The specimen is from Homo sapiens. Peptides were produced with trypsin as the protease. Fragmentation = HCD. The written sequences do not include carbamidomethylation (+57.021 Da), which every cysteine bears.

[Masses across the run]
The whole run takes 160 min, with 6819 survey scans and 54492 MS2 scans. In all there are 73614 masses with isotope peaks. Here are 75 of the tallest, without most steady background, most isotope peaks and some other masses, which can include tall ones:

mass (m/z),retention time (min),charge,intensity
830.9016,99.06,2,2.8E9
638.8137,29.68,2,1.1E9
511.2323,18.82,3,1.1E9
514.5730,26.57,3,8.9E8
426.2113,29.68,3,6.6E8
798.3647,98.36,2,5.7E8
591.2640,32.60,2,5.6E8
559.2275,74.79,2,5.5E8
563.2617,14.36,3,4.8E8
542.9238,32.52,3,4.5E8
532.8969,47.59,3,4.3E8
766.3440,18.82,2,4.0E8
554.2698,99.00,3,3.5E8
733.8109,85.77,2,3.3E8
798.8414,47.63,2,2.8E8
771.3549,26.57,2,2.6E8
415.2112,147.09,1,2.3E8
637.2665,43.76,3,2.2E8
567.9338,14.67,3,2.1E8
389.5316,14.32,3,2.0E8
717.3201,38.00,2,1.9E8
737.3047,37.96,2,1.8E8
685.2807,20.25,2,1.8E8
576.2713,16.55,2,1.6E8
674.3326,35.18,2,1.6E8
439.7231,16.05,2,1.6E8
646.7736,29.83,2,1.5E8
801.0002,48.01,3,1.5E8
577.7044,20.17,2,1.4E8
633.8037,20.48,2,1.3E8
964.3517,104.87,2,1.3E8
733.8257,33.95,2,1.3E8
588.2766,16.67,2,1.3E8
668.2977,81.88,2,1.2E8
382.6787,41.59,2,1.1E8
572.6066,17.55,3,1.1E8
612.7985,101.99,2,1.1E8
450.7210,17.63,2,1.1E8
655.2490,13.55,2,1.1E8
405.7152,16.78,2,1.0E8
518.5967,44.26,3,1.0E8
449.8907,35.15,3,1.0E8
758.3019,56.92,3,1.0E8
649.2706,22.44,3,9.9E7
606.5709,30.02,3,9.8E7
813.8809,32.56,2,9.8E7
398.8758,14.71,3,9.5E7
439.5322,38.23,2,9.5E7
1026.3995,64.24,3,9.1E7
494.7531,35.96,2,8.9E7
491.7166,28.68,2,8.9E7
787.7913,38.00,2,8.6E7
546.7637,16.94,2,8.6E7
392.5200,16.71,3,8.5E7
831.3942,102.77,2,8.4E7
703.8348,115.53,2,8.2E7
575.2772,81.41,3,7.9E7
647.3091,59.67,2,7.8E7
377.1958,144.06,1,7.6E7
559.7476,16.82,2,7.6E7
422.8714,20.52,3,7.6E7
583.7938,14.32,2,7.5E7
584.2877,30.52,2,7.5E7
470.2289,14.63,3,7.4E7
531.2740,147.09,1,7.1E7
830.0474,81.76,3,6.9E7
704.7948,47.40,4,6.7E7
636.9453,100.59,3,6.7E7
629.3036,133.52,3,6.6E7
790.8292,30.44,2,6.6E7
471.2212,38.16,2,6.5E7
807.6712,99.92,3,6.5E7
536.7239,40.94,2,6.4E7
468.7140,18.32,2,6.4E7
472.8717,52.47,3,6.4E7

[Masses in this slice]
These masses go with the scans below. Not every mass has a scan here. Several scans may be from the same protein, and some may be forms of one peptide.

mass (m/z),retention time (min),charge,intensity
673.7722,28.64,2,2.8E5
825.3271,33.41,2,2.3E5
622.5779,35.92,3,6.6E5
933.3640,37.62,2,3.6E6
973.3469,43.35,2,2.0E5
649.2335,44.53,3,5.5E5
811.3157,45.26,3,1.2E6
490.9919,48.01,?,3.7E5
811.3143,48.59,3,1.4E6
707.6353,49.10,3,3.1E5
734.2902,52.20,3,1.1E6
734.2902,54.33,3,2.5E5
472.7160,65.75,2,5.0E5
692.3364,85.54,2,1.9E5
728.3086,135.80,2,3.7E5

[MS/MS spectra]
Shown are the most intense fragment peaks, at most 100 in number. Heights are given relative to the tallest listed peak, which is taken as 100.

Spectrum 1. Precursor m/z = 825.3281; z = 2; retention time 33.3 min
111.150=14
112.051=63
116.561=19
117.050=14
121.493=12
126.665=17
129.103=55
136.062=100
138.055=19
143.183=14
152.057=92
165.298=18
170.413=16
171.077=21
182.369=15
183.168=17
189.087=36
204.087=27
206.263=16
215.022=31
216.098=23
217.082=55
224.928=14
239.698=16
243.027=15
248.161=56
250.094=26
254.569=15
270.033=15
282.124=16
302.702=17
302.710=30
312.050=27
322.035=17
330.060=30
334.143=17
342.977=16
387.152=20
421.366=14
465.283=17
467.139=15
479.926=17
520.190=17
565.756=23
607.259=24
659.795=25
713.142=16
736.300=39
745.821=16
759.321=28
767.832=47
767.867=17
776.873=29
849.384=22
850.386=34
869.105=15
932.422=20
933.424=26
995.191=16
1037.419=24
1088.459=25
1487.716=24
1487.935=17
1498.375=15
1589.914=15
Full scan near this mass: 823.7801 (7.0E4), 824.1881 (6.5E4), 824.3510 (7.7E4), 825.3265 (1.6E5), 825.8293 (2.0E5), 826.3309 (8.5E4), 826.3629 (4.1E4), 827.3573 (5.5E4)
Peak labels: 248.161 y2, 607.259 y5, 736.300 y6, 849.384 y7, 217.082 b2, 129.103 y1-H2O, 932.422 y8-H3PO4, 387.152 b4-H2O, 189.087 a2
Top candidate: SESTNTT(+79.97)IEDEDTK [50%] / SESTNT(+79.97)TIEDEDTK [10%] / SEST(+79.97)NTTIEDEDTK [10%] / SES(+79.97)TNTTIEDEDTK [10%]
Source protein: Calcium/calmodulin-dependent protein kinase type II subunit alpha (CAMK2A, Q9UQM7)

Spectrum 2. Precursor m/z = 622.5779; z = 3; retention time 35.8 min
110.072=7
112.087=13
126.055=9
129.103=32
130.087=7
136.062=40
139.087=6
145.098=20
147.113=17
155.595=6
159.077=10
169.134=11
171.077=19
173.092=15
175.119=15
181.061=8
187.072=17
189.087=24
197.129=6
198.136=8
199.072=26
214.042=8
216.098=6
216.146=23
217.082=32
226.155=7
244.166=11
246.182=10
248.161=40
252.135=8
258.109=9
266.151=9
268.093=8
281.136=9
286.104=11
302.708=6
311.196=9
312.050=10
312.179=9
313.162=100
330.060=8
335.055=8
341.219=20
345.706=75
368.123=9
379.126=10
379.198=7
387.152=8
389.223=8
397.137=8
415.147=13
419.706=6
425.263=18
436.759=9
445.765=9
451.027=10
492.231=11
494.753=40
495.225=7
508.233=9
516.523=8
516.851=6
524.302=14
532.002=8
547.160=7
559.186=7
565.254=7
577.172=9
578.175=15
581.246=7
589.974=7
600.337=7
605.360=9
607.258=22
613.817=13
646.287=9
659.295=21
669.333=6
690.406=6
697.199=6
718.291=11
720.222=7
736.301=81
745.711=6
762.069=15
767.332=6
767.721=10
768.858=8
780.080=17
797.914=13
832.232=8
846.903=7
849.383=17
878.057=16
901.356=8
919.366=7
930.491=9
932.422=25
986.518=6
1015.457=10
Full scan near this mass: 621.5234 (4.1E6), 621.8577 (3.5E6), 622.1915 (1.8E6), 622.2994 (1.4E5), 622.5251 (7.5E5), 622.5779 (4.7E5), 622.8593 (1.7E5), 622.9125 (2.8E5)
Peak labels: 147.113 y1, 248.161 y2, 492.231 y4, 607.258 y5, 736.301 y6, 849.383 y7, 217.082 b2, 129.103 y1-H2O, 130.087 y1-NH3, 173.092 y3-H2O(2+), 718.291 y6-H2O, 932.422 y8-H3PO4, 199.072 b2-H2O, 286.104 b3-H2O, 415.147 b4-H2O, 919.366 b9-H3PO4, 189.087 a2
Top candidate: ESSESTNTT(+79.97)IEDEDTK [25%] / ESSES(+79.97)TNTTIEDEDTK [20%] / ESS(+79.97)ESTNTTIEDEDTK [20%] / ESSESTNT(+79.97)TIEDEDTK [15%]
Source protein: Calcium/calmodulin-dependent protein kinase type II subunit alpha (CAMK2A, Q9UQM7), if the peptide is right

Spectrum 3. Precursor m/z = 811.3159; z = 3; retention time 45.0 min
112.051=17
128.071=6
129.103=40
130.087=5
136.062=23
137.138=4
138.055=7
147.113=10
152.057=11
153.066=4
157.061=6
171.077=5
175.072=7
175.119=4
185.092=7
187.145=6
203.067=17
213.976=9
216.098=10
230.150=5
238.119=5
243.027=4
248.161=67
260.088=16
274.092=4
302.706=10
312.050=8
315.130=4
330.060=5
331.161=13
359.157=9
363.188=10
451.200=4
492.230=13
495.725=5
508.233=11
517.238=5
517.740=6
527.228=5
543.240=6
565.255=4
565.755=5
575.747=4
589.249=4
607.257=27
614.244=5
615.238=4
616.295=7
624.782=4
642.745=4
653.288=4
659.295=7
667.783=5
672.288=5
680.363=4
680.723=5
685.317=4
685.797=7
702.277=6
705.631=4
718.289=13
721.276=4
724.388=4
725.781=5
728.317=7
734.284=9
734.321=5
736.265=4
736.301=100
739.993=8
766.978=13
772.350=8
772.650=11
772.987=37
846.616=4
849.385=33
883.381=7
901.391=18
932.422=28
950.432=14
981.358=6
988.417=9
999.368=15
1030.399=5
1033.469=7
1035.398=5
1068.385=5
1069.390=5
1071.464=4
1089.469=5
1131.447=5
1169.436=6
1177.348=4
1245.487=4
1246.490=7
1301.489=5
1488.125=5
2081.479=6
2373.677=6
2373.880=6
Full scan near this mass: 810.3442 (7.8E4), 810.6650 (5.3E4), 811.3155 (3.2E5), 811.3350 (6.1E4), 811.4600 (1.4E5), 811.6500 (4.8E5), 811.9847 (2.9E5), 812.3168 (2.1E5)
Peak labels: 147.113 y1, 248.161 y2, 363.188 y3, 492.230 y4, 607.257 y5, 736.301 y6, 849.385 y7, 1030.399 y8, 1131.447 y9, 1245.487 y10, 203.067 b2, 260.088 b3, 359.157 b4, 616.295 b6, 999.368 b9, 1301.489 b12, 129.103 y1-H2O, 130.087 y1-NH3, 230.150 y2-H2O, 589.249 y5-H2O, 718.289 y6-H2O, 932.422 y8-H3PO4, 1033.469 y9-H3PO4, 517.238 y9-H3PO4(2+), 614.244 y10-H2O(2+), 624.782 y11-H3PO4(2+), 685.317 b7-H3PO4, 772.350 b8-H3PO4, 901.391 b9-H3PO4, 981.358 b9-H2O, 451.200 b9-H3PO4(2+), 988.417 b10-H3PO4, 1068.385 b10-H2O, 1089.469 b11-H3PO4, 1169.436 b11-H2O, 175.072 a2, 331.161 a4, 216.098 internal TN, 517.740 y9-H3PO4(2+)+i, 1069.390 b10-H2O+i
Top candidate: SDGVKES(+79.97)SESTNTT(+79.97)IEDEDTK [60%] / SDGVKES(+79.97)SESTNT(+79.97)TIEDEDTK [20%] / SDGVKESS(+79.97)ESTNTT(+79.97)IEDEDTK [15%] / SDGVKESS(+79.97)ESTNT(+79.97)TIEDEDTK [5%]
Source protein: Calcium/calmodulin-dependent protein kinase type II subunit alpha (CAMK2A, Q9UQM7)

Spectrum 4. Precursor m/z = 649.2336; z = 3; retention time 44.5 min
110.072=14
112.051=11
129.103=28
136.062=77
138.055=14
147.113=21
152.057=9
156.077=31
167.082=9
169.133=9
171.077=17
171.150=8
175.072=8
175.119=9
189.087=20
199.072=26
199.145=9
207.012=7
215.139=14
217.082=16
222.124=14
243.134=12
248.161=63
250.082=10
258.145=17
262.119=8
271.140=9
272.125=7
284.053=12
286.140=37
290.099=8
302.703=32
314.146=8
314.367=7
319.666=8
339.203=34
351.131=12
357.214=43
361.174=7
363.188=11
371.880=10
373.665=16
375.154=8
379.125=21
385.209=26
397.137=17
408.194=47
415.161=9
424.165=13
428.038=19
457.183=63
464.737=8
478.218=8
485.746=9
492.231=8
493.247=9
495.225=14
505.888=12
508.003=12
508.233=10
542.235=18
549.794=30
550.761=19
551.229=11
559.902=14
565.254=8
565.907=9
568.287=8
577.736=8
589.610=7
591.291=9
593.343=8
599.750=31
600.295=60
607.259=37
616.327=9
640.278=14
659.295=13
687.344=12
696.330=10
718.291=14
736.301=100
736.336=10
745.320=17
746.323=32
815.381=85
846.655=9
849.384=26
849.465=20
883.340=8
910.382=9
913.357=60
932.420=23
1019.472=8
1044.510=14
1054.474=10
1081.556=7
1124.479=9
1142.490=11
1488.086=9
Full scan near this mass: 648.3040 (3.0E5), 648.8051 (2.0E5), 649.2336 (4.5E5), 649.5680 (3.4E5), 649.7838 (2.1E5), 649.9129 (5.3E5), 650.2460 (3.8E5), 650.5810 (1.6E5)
Peak labels: 147.113 y1, 248.161 y2, 363.188 y3, 492.231 y4, 607.259 y5, 736.301 y6, 849.384 y7, 217.082 b2, 129.103 y1-H2O, 718.291 y6-H2O, 932.420 y8-H3PO4, 199.072 b2-H2O, 189.087 a2
Top candidate: ESSES(+79.97)TNTT(+79.97)IEDEDTK [25%] / ESS(+79.97)ESTNTT(+79.97)IEDEDTK [15%] / ESSEST(+79.97)NTT(+79.97)IEDEDTK [10%] / ESS(+79.97)ES(+79.97)TNTTIEDEDTK [10%]
Source protein: Calcium/calmodulin-dependent protein kinase type II subunit alpha (CAMK2A, Q9UQM7), if the peptide is right

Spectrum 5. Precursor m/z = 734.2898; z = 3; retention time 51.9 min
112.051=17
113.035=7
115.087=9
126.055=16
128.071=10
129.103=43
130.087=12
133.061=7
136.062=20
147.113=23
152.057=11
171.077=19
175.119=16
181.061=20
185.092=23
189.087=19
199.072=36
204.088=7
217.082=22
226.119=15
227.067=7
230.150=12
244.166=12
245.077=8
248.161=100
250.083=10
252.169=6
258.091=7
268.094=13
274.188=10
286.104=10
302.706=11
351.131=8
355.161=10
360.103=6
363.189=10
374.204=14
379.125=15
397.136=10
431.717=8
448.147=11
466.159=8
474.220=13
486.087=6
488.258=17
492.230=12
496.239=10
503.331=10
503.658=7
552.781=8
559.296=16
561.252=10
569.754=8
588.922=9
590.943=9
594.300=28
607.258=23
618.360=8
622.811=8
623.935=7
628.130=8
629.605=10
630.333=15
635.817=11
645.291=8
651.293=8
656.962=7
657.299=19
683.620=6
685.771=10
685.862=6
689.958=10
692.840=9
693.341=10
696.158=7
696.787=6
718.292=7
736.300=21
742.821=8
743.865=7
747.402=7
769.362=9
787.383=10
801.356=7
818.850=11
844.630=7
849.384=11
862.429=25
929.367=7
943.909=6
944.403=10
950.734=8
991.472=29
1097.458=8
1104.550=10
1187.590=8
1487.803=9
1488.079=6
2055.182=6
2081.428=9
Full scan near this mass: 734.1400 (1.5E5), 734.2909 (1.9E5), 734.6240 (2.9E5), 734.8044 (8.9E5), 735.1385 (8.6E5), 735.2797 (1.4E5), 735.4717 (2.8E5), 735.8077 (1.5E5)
Peak labels: 175.119 y1, 274.188 y2, 503.331 y4, 252.169 y4(2+), 618.360 y5, 747.402 y6, 374.204 y6(2+), 862.429 y7, 431.717 y7(2+), 991.472 y8, 496.239 y8(2+), 1104.550 y9, 552.781 y9(2+), 801.356 y13(2+), 217.082 b2, 1187.590 y10-H3PO4, 594.300 y10-H3PO4(2+), 943.909 y16-H3PO4(2+), 199.072 b2-H2O, 286.104 b3-H2O, 189.087 a2, 360.103 internal DED, 474.220 internal EDTK, 944.403 y16-H3PO4(2+)+i
Top candidate: ESSES(+79.97)TNTT(+79.97)IEDEDTKVR [55%] / ESS(+79.97)ESTNTT(+79.97)IEDEDTKVR [30%]
Source protein: Calcium/calmodulin-dependent protein kinase type II subunit alpha (CAMK2A, Q9UQM7)

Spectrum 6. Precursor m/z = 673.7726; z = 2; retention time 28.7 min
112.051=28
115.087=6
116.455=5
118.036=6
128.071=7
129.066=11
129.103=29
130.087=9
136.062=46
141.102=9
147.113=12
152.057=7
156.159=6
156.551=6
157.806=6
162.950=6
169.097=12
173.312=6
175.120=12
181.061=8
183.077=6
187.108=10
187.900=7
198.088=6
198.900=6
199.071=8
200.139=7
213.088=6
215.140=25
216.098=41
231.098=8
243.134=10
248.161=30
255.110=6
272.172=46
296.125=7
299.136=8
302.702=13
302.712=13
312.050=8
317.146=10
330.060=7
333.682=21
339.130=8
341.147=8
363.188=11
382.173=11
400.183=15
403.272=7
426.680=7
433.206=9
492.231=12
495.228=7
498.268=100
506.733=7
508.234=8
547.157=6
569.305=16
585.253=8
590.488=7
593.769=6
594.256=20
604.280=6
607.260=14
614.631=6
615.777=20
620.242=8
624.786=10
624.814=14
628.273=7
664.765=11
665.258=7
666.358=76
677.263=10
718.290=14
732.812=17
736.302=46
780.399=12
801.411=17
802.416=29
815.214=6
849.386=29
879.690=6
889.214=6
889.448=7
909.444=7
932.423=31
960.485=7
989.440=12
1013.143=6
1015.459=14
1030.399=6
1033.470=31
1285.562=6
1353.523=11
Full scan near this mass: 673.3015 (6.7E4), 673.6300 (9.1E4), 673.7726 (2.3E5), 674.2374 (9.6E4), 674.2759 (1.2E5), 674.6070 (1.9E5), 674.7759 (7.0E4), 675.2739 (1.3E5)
Peak labels: 147.113 y1, 248.161 y2, 363.188 y3, 492.231 y4, 607.260 y5, 736.302 y6, 849.386 y7, 1030.399 y8, 216.098 b2, 317.146 b3, 129.103 y1-H2O, 130.087 y1-NH3, 718.290 y6-H2O, 932.423 y8-H3PO4, 1033.470 y9-H3PO4, 198.088 b2-H2O, 199.071 b2-NH3, 299.136 b3-H2O, 400.183 b4-H3PO4, 624.786 prec-H3PO4(2+), 664.765 prec-H2O(2+), 665.258 prec-NH3(2+)
Top candidate: TNTT(+79.97)IEDEDTK [98%]
Source protein: Calcium/calmodulin-dependent protein kinase type II subunit alpha (CAMK2A, Q9UQM7)

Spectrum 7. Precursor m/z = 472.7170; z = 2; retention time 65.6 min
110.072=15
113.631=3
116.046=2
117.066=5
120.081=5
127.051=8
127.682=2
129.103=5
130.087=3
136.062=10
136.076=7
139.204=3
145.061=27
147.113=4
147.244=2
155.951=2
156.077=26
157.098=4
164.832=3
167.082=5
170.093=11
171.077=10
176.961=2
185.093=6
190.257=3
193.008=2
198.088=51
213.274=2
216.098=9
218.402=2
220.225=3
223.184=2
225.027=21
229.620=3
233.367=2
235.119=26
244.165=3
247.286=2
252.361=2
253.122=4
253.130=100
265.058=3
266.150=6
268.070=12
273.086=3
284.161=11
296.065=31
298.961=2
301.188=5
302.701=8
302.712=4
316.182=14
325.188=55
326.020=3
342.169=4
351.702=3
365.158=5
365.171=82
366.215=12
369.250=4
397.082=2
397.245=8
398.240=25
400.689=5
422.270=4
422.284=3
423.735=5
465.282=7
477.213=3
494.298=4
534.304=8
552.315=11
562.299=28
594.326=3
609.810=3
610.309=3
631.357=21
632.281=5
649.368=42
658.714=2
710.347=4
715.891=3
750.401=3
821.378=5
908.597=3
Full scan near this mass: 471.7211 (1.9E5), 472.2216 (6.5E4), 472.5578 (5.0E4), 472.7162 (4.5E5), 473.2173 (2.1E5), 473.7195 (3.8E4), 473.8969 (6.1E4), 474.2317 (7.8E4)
Peak labels: 156.077 y1, 253.130 y2, 366.215 y3, 465.282 y4, 552.315 y5, 649.368 y6, 325.188 y6(2+), 225.027 b2, 296.065 b3, 235.119 y2-H2O, 534.304 y5-H2O, 631.357 y6-H2O, 316.182 y6-H2O(2+), 351.702 y7-H2O(2+), 127.051 b2-H3PO4, 198.088 b3-H3PO4, 594.326 b7-H3PO4, 268.070 a3, 157.098 internal PS-CO, 167.082 internal PS-H2O, 185.093 internal PS, 266.150 internal PSV-H2O, 284.161 internal PSV, 397.245 internal PSVL, 494.298 internal PSVLP, 110.072 Imm-H
Top candidate: S(+79.97)GAPSVLPH [75%] / SGAPS(+79.97)VLPH [20%]
Source protein: Calcium/calmodulin-dependent protein kinase type II subunit alpha (CAMK2A, Q9UQM7)

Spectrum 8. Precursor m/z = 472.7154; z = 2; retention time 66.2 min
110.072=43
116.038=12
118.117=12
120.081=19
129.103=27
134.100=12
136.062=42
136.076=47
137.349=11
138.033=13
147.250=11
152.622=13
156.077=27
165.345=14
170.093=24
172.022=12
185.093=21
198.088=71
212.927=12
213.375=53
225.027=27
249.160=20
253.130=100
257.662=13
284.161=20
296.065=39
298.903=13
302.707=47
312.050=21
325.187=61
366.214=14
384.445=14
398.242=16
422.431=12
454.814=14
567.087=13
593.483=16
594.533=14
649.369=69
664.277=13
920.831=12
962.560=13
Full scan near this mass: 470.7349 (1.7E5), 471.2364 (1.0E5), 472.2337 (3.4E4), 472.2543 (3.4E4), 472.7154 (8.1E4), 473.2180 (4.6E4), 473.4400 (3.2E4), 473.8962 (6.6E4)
Peak labels: 156.077 y1, 253.130 y2, 366.214 y3, 649.369 y6, 325.187 y6(2+), 225.027 b2, 296.065 b3, 198.088 b3-H3PO4, 185.093 internal PS, 284.161 internal PSV, 110.072 Imm-H
Top candidate: S(+79.97)GAPSVLPH [99%]
Source protein: Calcium/calmodulin-dependent protein kinase type II subunit alpha (CAMK2A, Q9UQM7)

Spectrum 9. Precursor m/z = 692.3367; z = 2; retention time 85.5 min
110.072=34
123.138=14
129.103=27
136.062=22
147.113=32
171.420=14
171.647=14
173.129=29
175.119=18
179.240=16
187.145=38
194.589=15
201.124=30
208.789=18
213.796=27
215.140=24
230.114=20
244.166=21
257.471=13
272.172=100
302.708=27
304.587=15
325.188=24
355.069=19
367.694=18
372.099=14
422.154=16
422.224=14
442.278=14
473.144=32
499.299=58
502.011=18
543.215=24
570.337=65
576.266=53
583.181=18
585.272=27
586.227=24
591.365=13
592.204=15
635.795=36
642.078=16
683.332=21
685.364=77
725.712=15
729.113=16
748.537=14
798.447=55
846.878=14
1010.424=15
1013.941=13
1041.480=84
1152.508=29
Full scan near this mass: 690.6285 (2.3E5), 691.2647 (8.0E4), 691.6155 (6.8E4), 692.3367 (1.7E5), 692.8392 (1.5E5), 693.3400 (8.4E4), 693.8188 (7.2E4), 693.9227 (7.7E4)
Peak labels: 175.119 y1, 272.172 y2, 442.278 y4, 499.299 y5, 570.337 y6, 685.364 y7, 798.447 y8, 1041.480 y9, 585.272 y10(2+), 635.795 y11(2+), 215.140 b2, 586.227 b4, 1152.508 y10-NH3, 576.266 y10-H2O(2+), 325.188 b3-H2O, 187.145 a2, 683.332 prec-H2O(2+), 230.114 internal TQ, 372.099 internal QY(+79.97), 473.144 internal TQY(+79.97)
Top candidate: ITQY(+79.97)LDAGGIPR [99%]
Source protein: Calcium/calmodulin-dependent protein kinase type II subunit alpha (CAMK2A, Q9UQM7)

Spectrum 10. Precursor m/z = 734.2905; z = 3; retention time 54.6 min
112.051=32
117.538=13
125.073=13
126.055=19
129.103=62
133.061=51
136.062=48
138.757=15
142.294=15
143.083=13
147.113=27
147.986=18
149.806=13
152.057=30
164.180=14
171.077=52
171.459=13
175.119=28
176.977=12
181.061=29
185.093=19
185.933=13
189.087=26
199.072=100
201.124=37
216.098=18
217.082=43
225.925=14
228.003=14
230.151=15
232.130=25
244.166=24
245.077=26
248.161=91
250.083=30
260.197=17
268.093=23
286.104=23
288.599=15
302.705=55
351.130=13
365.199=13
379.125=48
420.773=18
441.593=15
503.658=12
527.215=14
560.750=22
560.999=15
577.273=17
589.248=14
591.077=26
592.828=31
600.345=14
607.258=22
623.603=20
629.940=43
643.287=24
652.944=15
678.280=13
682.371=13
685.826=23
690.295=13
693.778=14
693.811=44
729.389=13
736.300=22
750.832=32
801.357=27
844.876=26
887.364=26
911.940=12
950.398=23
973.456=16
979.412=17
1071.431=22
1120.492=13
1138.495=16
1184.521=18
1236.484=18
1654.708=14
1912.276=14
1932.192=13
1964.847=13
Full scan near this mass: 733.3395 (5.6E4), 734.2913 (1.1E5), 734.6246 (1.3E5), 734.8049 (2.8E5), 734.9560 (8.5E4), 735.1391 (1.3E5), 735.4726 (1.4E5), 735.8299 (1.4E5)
Peak labels: 175.119 y1, 1071.431 y8, 1184.521 y9, 643.287 y10(2+), 693.811 y11(2+), 750.832 y12(2+), 801.357 y13(2+), 844.876 y14(2+), 217.082 b2, 600.345 y5-H3PO4, 729.389 y6-H3PO4, 365.199 y6-H3PO4(2+), 973.456 y8-H3PO4, 527.215 y8-H2O(2+), 199.072 b2-H2O, 286.104 b3-H3PO4, 189.087 a2
Top candidate: ESS(+79.97)ESTNTTIEDEDT(+79.97)KVR [40%] / ES(+79.97)SESTNTTIEDEDT(+79.97)KVR [40%] / ESSES(+79.97)TNTTIEDEDT(+79.97)KVR [15%]
Source protein: Calcium/calmodulin-dependent protein kinase type II subunit alpha (CAMK2A, Q9UQM7)

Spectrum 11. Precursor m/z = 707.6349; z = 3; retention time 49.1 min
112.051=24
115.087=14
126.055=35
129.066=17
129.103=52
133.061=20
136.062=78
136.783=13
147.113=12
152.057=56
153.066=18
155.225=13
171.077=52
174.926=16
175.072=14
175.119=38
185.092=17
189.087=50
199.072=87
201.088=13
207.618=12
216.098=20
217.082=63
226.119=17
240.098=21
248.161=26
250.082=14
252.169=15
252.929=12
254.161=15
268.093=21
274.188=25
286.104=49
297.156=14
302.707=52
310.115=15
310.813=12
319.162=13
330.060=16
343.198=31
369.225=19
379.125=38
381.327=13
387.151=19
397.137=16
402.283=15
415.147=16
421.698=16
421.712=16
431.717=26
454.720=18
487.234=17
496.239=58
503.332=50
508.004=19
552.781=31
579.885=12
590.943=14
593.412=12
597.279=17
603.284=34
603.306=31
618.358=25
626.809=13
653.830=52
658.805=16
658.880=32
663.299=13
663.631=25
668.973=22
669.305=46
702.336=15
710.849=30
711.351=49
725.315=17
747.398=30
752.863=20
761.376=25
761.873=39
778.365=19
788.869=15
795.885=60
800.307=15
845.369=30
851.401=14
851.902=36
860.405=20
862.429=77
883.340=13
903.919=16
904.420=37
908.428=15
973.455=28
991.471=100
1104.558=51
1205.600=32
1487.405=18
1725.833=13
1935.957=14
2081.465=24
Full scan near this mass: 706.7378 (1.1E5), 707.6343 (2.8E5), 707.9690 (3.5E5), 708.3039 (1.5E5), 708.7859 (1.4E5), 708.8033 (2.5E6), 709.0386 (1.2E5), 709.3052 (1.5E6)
Peak labels: 175.119 y1, 274.188 y2, 402.283 y3, 503.332 y4, 252.169 y4(2+), 618.358 y5, 747.398 y6, 862.429 y7, 431.717 y7(2+), 991.471 y8, 496.239 y8(2+), 1104.558 y9, 552.781 y9(2+), 1205.600 y10, 603.306 y10(2+), 653.830 y11(2+), 710.849 y12(2+), 761.376 y13(2+), 217.082 b2, 973.455 y8-H2O, 487.234 y8-H2O(2+), 702.336 y12-NH3(2+), 752.863 y13-NH3(2+), 795.885 y14-H3PO4(2+), 860.405 y15-H3PO4(2+), 903.919 y16-H3PO4(2+), 199.072 b2-H2O, 286.104 b3-H2O, 415.147 b4-H2O, 189.087 a2, 175.072 internal SS, 216.098 internal TN, 711.351 y12(2+)+i, 761.873 y13(2+)+i
Top candidate: ESSES(+79.97)TNTTIEDEDTKVR [95%]
Source protein: Calcium/calmodulin-dependent protein kinase type II subunit alpha (CAMK2A, Q9UQM7)

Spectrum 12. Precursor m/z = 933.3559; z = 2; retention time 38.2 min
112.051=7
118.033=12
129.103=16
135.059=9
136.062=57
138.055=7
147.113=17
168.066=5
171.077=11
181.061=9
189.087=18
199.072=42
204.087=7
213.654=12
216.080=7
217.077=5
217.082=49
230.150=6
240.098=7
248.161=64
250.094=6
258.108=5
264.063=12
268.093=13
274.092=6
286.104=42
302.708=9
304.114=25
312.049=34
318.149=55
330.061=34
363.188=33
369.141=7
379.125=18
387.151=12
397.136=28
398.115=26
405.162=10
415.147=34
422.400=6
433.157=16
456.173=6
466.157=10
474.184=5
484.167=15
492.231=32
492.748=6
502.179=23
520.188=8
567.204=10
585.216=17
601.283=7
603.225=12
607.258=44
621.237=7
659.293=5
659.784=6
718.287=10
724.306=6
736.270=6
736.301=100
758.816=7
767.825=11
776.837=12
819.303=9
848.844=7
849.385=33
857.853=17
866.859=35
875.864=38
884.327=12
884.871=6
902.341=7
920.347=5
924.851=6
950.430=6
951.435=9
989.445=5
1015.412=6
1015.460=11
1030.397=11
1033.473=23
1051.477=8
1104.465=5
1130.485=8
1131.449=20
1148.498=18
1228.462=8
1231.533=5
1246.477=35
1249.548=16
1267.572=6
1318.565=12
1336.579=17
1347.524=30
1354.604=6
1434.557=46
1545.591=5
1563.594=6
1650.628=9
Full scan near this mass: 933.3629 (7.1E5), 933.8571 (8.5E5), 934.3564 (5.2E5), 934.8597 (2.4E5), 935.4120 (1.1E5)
Against scan 11, this peptide measures about 255.19 Da lighter. Shared peaks include that scan's b2. Moved by the same mass: that scan's y7 to 607.258 (y5 here), y8 to 736.301 (y6 here), y9 to 849.385 (y7 here), y10 to 950.430 (y8 here).
Peak labels: 147.113 y1, 248.161 y2, 363.188 y3, 492.231 y4, 607.258 y5, 736.301 y6, 849.385 y7, 950.430 y8, 1131.449 y9, 217.082 b2, 304.114 b3, 433.157 b4, 520.188 b5, 621.237 b6, 129.103 y1-H2O, 230.150 y2-H2O, 718.287 y6-H2O, 1033.473 y9-H3PO4, 1228.462 y10-NH3, 1545.591 y13-NH3, 199.072 b2-H2O, 286.104 b3-H2O, 415.147 b4-H2O, 502.179 b5-H2O, 603.225 b6-H2O, 189.087 a2, 405.162 a4, 924.851 prec-NH3(2+)
Top candidate: ESSESTNT(+79.97)TIEDEDTK [65%] / ESSESTNTT(+79.97)IEDEDTK [25%]
Source protein: Calcium/calmodulin-dependent protein kinase type II subunit alpha (CAMK2A, Q9UQM7)

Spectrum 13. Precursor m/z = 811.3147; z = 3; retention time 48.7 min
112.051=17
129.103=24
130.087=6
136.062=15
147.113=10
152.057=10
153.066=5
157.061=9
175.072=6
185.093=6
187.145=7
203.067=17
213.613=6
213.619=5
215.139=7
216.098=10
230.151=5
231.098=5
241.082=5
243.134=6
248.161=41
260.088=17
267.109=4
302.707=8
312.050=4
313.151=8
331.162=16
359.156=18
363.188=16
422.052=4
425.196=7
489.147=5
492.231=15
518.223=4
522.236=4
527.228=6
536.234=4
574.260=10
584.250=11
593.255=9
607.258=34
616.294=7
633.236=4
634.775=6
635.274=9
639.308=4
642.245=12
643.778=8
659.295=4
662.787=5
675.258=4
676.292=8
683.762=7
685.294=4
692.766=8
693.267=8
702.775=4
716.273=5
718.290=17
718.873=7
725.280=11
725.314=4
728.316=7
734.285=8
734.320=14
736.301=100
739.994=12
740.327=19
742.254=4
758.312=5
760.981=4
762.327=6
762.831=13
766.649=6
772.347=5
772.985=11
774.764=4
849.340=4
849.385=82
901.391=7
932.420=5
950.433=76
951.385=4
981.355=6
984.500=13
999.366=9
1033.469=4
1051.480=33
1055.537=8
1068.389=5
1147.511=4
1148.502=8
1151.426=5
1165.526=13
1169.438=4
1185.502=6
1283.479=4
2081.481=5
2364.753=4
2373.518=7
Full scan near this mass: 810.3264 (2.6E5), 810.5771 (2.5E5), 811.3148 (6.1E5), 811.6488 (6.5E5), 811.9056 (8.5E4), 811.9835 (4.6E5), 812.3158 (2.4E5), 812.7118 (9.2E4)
Compared with scan 6, this peptide measures about 1085.39 Da heavier. Recurring here: scan 6's y1, y2, y3, y4, y5, y6 and y7.
Peak labels: 147.113 y1, 248.161 y2, 363.188 y3, 492.231 y4, 607.258 y5, 736.301 y6, 849.385 y7, 425.196 y7(2+), 950.433 y8, 1051.480 y9, 1165.526 y10, 203.067 b2, 260.088 b3, 359.156 b4, 616.294 b6, 999.366 b9, 129.103 y1-H2O, 130.087 y1-NH3, 230.151 y2-H2O, 718.290 y6-H2O, 932.420 y8-H2O, 1033.469 y9-H2O, 1147.511 y10-H2O, 1148.502 y10-NH3, 574.260 y10-H2O(2+), 772.347 b8-H3PO4, 901.391 b9-H3PO4, 981.355 b9-H2O, 1068.389 b10-H3PO4, 1169.438 b11-H3PO4, 1283.479 b12-H3PO4, 642.245 b12-H3PO4(2+), 692.766 b13-H3PO4(2+), 175.072 a2, 331.162 a4, 187.145 internal TI-CO, 215.139 internal TI, 216.098 internal TN, 243.134 internal IE, 489.147 internal EDED, 693.267 b13-H3PO4(2+)+i
Top candidate: SDGVKES(+79.97)SES(+79.97)TNTTIEDEDTK [70%] / SDGVKESS(+79.97)ES(+79.97)TNTTIEDEDTK [25%]
Source protein: Calcium/calmodulin-dependent protein kinase type II subunit alpha (CAMK2A, Q9UQM7)

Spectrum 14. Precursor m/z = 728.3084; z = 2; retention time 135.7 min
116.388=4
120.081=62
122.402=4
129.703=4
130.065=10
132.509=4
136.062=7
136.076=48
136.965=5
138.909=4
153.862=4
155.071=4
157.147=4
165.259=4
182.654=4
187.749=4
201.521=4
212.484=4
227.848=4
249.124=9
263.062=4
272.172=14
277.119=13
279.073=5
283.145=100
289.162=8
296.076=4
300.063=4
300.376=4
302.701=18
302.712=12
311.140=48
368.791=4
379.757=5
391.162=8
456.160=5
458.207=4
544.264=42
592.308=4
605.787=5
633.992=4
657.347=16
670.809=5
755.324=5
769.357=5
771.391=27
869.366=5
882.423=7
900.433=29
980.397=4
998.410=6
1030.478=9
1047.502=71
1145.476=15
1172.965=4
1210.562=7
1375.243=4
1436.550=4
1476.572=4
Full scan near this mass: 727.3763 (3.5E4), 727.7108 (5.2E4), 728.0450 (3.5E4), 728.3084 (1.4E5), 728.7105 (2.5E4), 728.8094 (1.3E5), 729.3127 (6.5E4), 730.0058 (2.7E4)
Peak labels: 289.162 y2, 456.160 y3, 755.324 y5, 869.366 y6, 998.410 y7, 1145.476 y8, 311.140 b2, 458.207 b3, 544.264 y4-H3PO4, 657.347 y5-H3PO4, 771.391 y6-H3PO4, 900.433 y7-H3PO4, 980.397 y7-H2O, 1047.502 y8-H3PO4, 1210.562 y9-H3PO4, 605.787 y9-H3PO4(2+), 283.145 a2, 249.124 internal FE-CO, 277.119 internal FE, 391.162 internal FEN, 120.081 Imm-F, 136.076 Imm-Y
Top candidate: FYFENLWS(+79.97)RN [99%]
Source protein: Calcium/calmodulin-dependent protein kinase type II subunit alpha (CAMK2A, Q9UQM7)

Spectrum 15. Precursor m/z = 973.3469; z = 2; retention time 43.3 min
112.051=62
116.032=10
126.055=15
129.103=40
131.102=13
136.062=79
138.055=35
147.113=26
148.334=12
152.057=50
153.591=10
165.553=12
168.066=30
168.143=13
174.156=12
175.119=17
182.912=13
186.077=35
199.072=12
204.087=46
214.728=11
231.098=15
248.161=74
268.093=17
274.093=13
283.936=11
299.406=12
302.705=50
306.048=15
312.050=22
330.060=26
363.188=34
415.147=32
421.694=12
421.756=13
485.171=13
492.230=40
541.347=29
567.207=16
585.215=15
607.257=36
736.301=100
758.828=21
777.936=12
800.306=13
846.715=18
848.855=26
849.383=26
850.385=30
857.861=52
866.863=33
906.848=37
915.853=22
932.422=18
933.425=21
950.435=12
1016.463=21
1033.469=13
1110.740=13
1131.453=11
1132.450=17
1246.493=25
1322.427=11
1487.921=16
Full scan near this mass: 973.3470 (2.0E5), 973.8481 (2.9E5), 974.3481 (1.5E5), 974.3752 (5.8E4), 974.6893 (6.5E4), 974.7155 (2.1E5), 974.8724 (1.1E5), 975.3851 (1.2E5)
Peak labels: 147.113 y1, 248.161 y2, 363.188 y3, 492.230 y4, 607.257 y5, 736.301 y6, 849.383 y7, 950.435 y8, 1131.453 y9, 129.103 y1-H2O, 932.422 y8-H2O, 1033.469 y9-H3PO4, 199.072 b2-H2O, 415.147 b4-H2O, 933.425 y8-H2O+i
Top candidate: ESSES(+79.97)TNT(+79.97)TIEDEDTK [40%] / ESS(+79.97)ESTNT(+79.97)TIEDEDTK [15%] / ES(+79.97)SESTNT(+79.97)TIEDEDTK [15%] / ESSES(+79.97)TNTT(+79.97)IEDEDTK [10%]
Source protein: Calcium/calmodulin-dependent protein kinase type II subunit alpha (CAMK2A, Q9UQM7), if the peptide is right

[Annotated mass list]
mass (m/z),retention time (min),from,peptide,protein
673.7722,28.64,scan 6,TNTT(+79.97)IEDEDTK,CAMK2A
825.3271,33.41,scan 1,SESTNTT(+79.97)IEDEDTK (site uncertain),CAMK2A
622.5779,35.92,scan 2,ESSESTNTT(+79.97)IEDEDTK (only a guess),"CAMK2A, if the peptide is right"
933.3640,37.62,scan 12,ESSESTNT(+79.97)TIEDEDTK (site uncertain),CAMK2A
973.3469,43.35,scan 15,ESSES(+79.97)TNT(+79.97)TIEDEDTK (only a guess),"CAMK2A, if the peptide is right"
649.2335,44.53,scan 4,ESSES(+79.97)TNTT(+79.97)IEDEDTK (only a guess),"CAMK2A, if the peptide is right"
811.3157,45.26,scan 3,SDGVKES(+79.97)SESTNTT(+79.97)IEDEDTK (site uncertain),CAMK2A
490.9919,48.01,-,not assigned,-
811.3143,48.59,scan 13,SDGVKES(+79.97)SES(+79.97)TNTTIEDEDTK (site uncertain),CAMK2A
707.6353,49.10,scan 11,ESSES(+79.97)TNTTIEDEDTKVR,CAMK2A
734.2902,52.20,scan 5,ESSES(+79.97)TNTT(+79.97)IEDEDTKVR (site uncertain),CAMK2A
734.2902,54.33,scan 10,ESS(+79.97)ESTNTTIEDEDT(+79.97)KVR (site uncertain),CAMK2A
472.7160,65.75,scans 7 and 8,S(+79.97)GAPSVLPH,CAMK2A
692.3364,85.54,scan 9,ITQY(+79.97)LDAGGIPR,CAMK2A
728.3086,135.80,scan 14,FYFENLWS(+79.97)RN,CAMK2A

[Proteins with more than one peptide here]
- Scans 1, 3, 5, 6, 7, 8, 9, 10, 11, 12, 13 and 14: 8 peptides of Calcium/calmodulin-dependent protein kinase type II subunit alpha (CAMK2A, Q9UQM7). These scans cover residues 324-346, 397-406, 434-445 and 470-478 of its 478 residues. Scans 2, 4 and 15 may belong here too.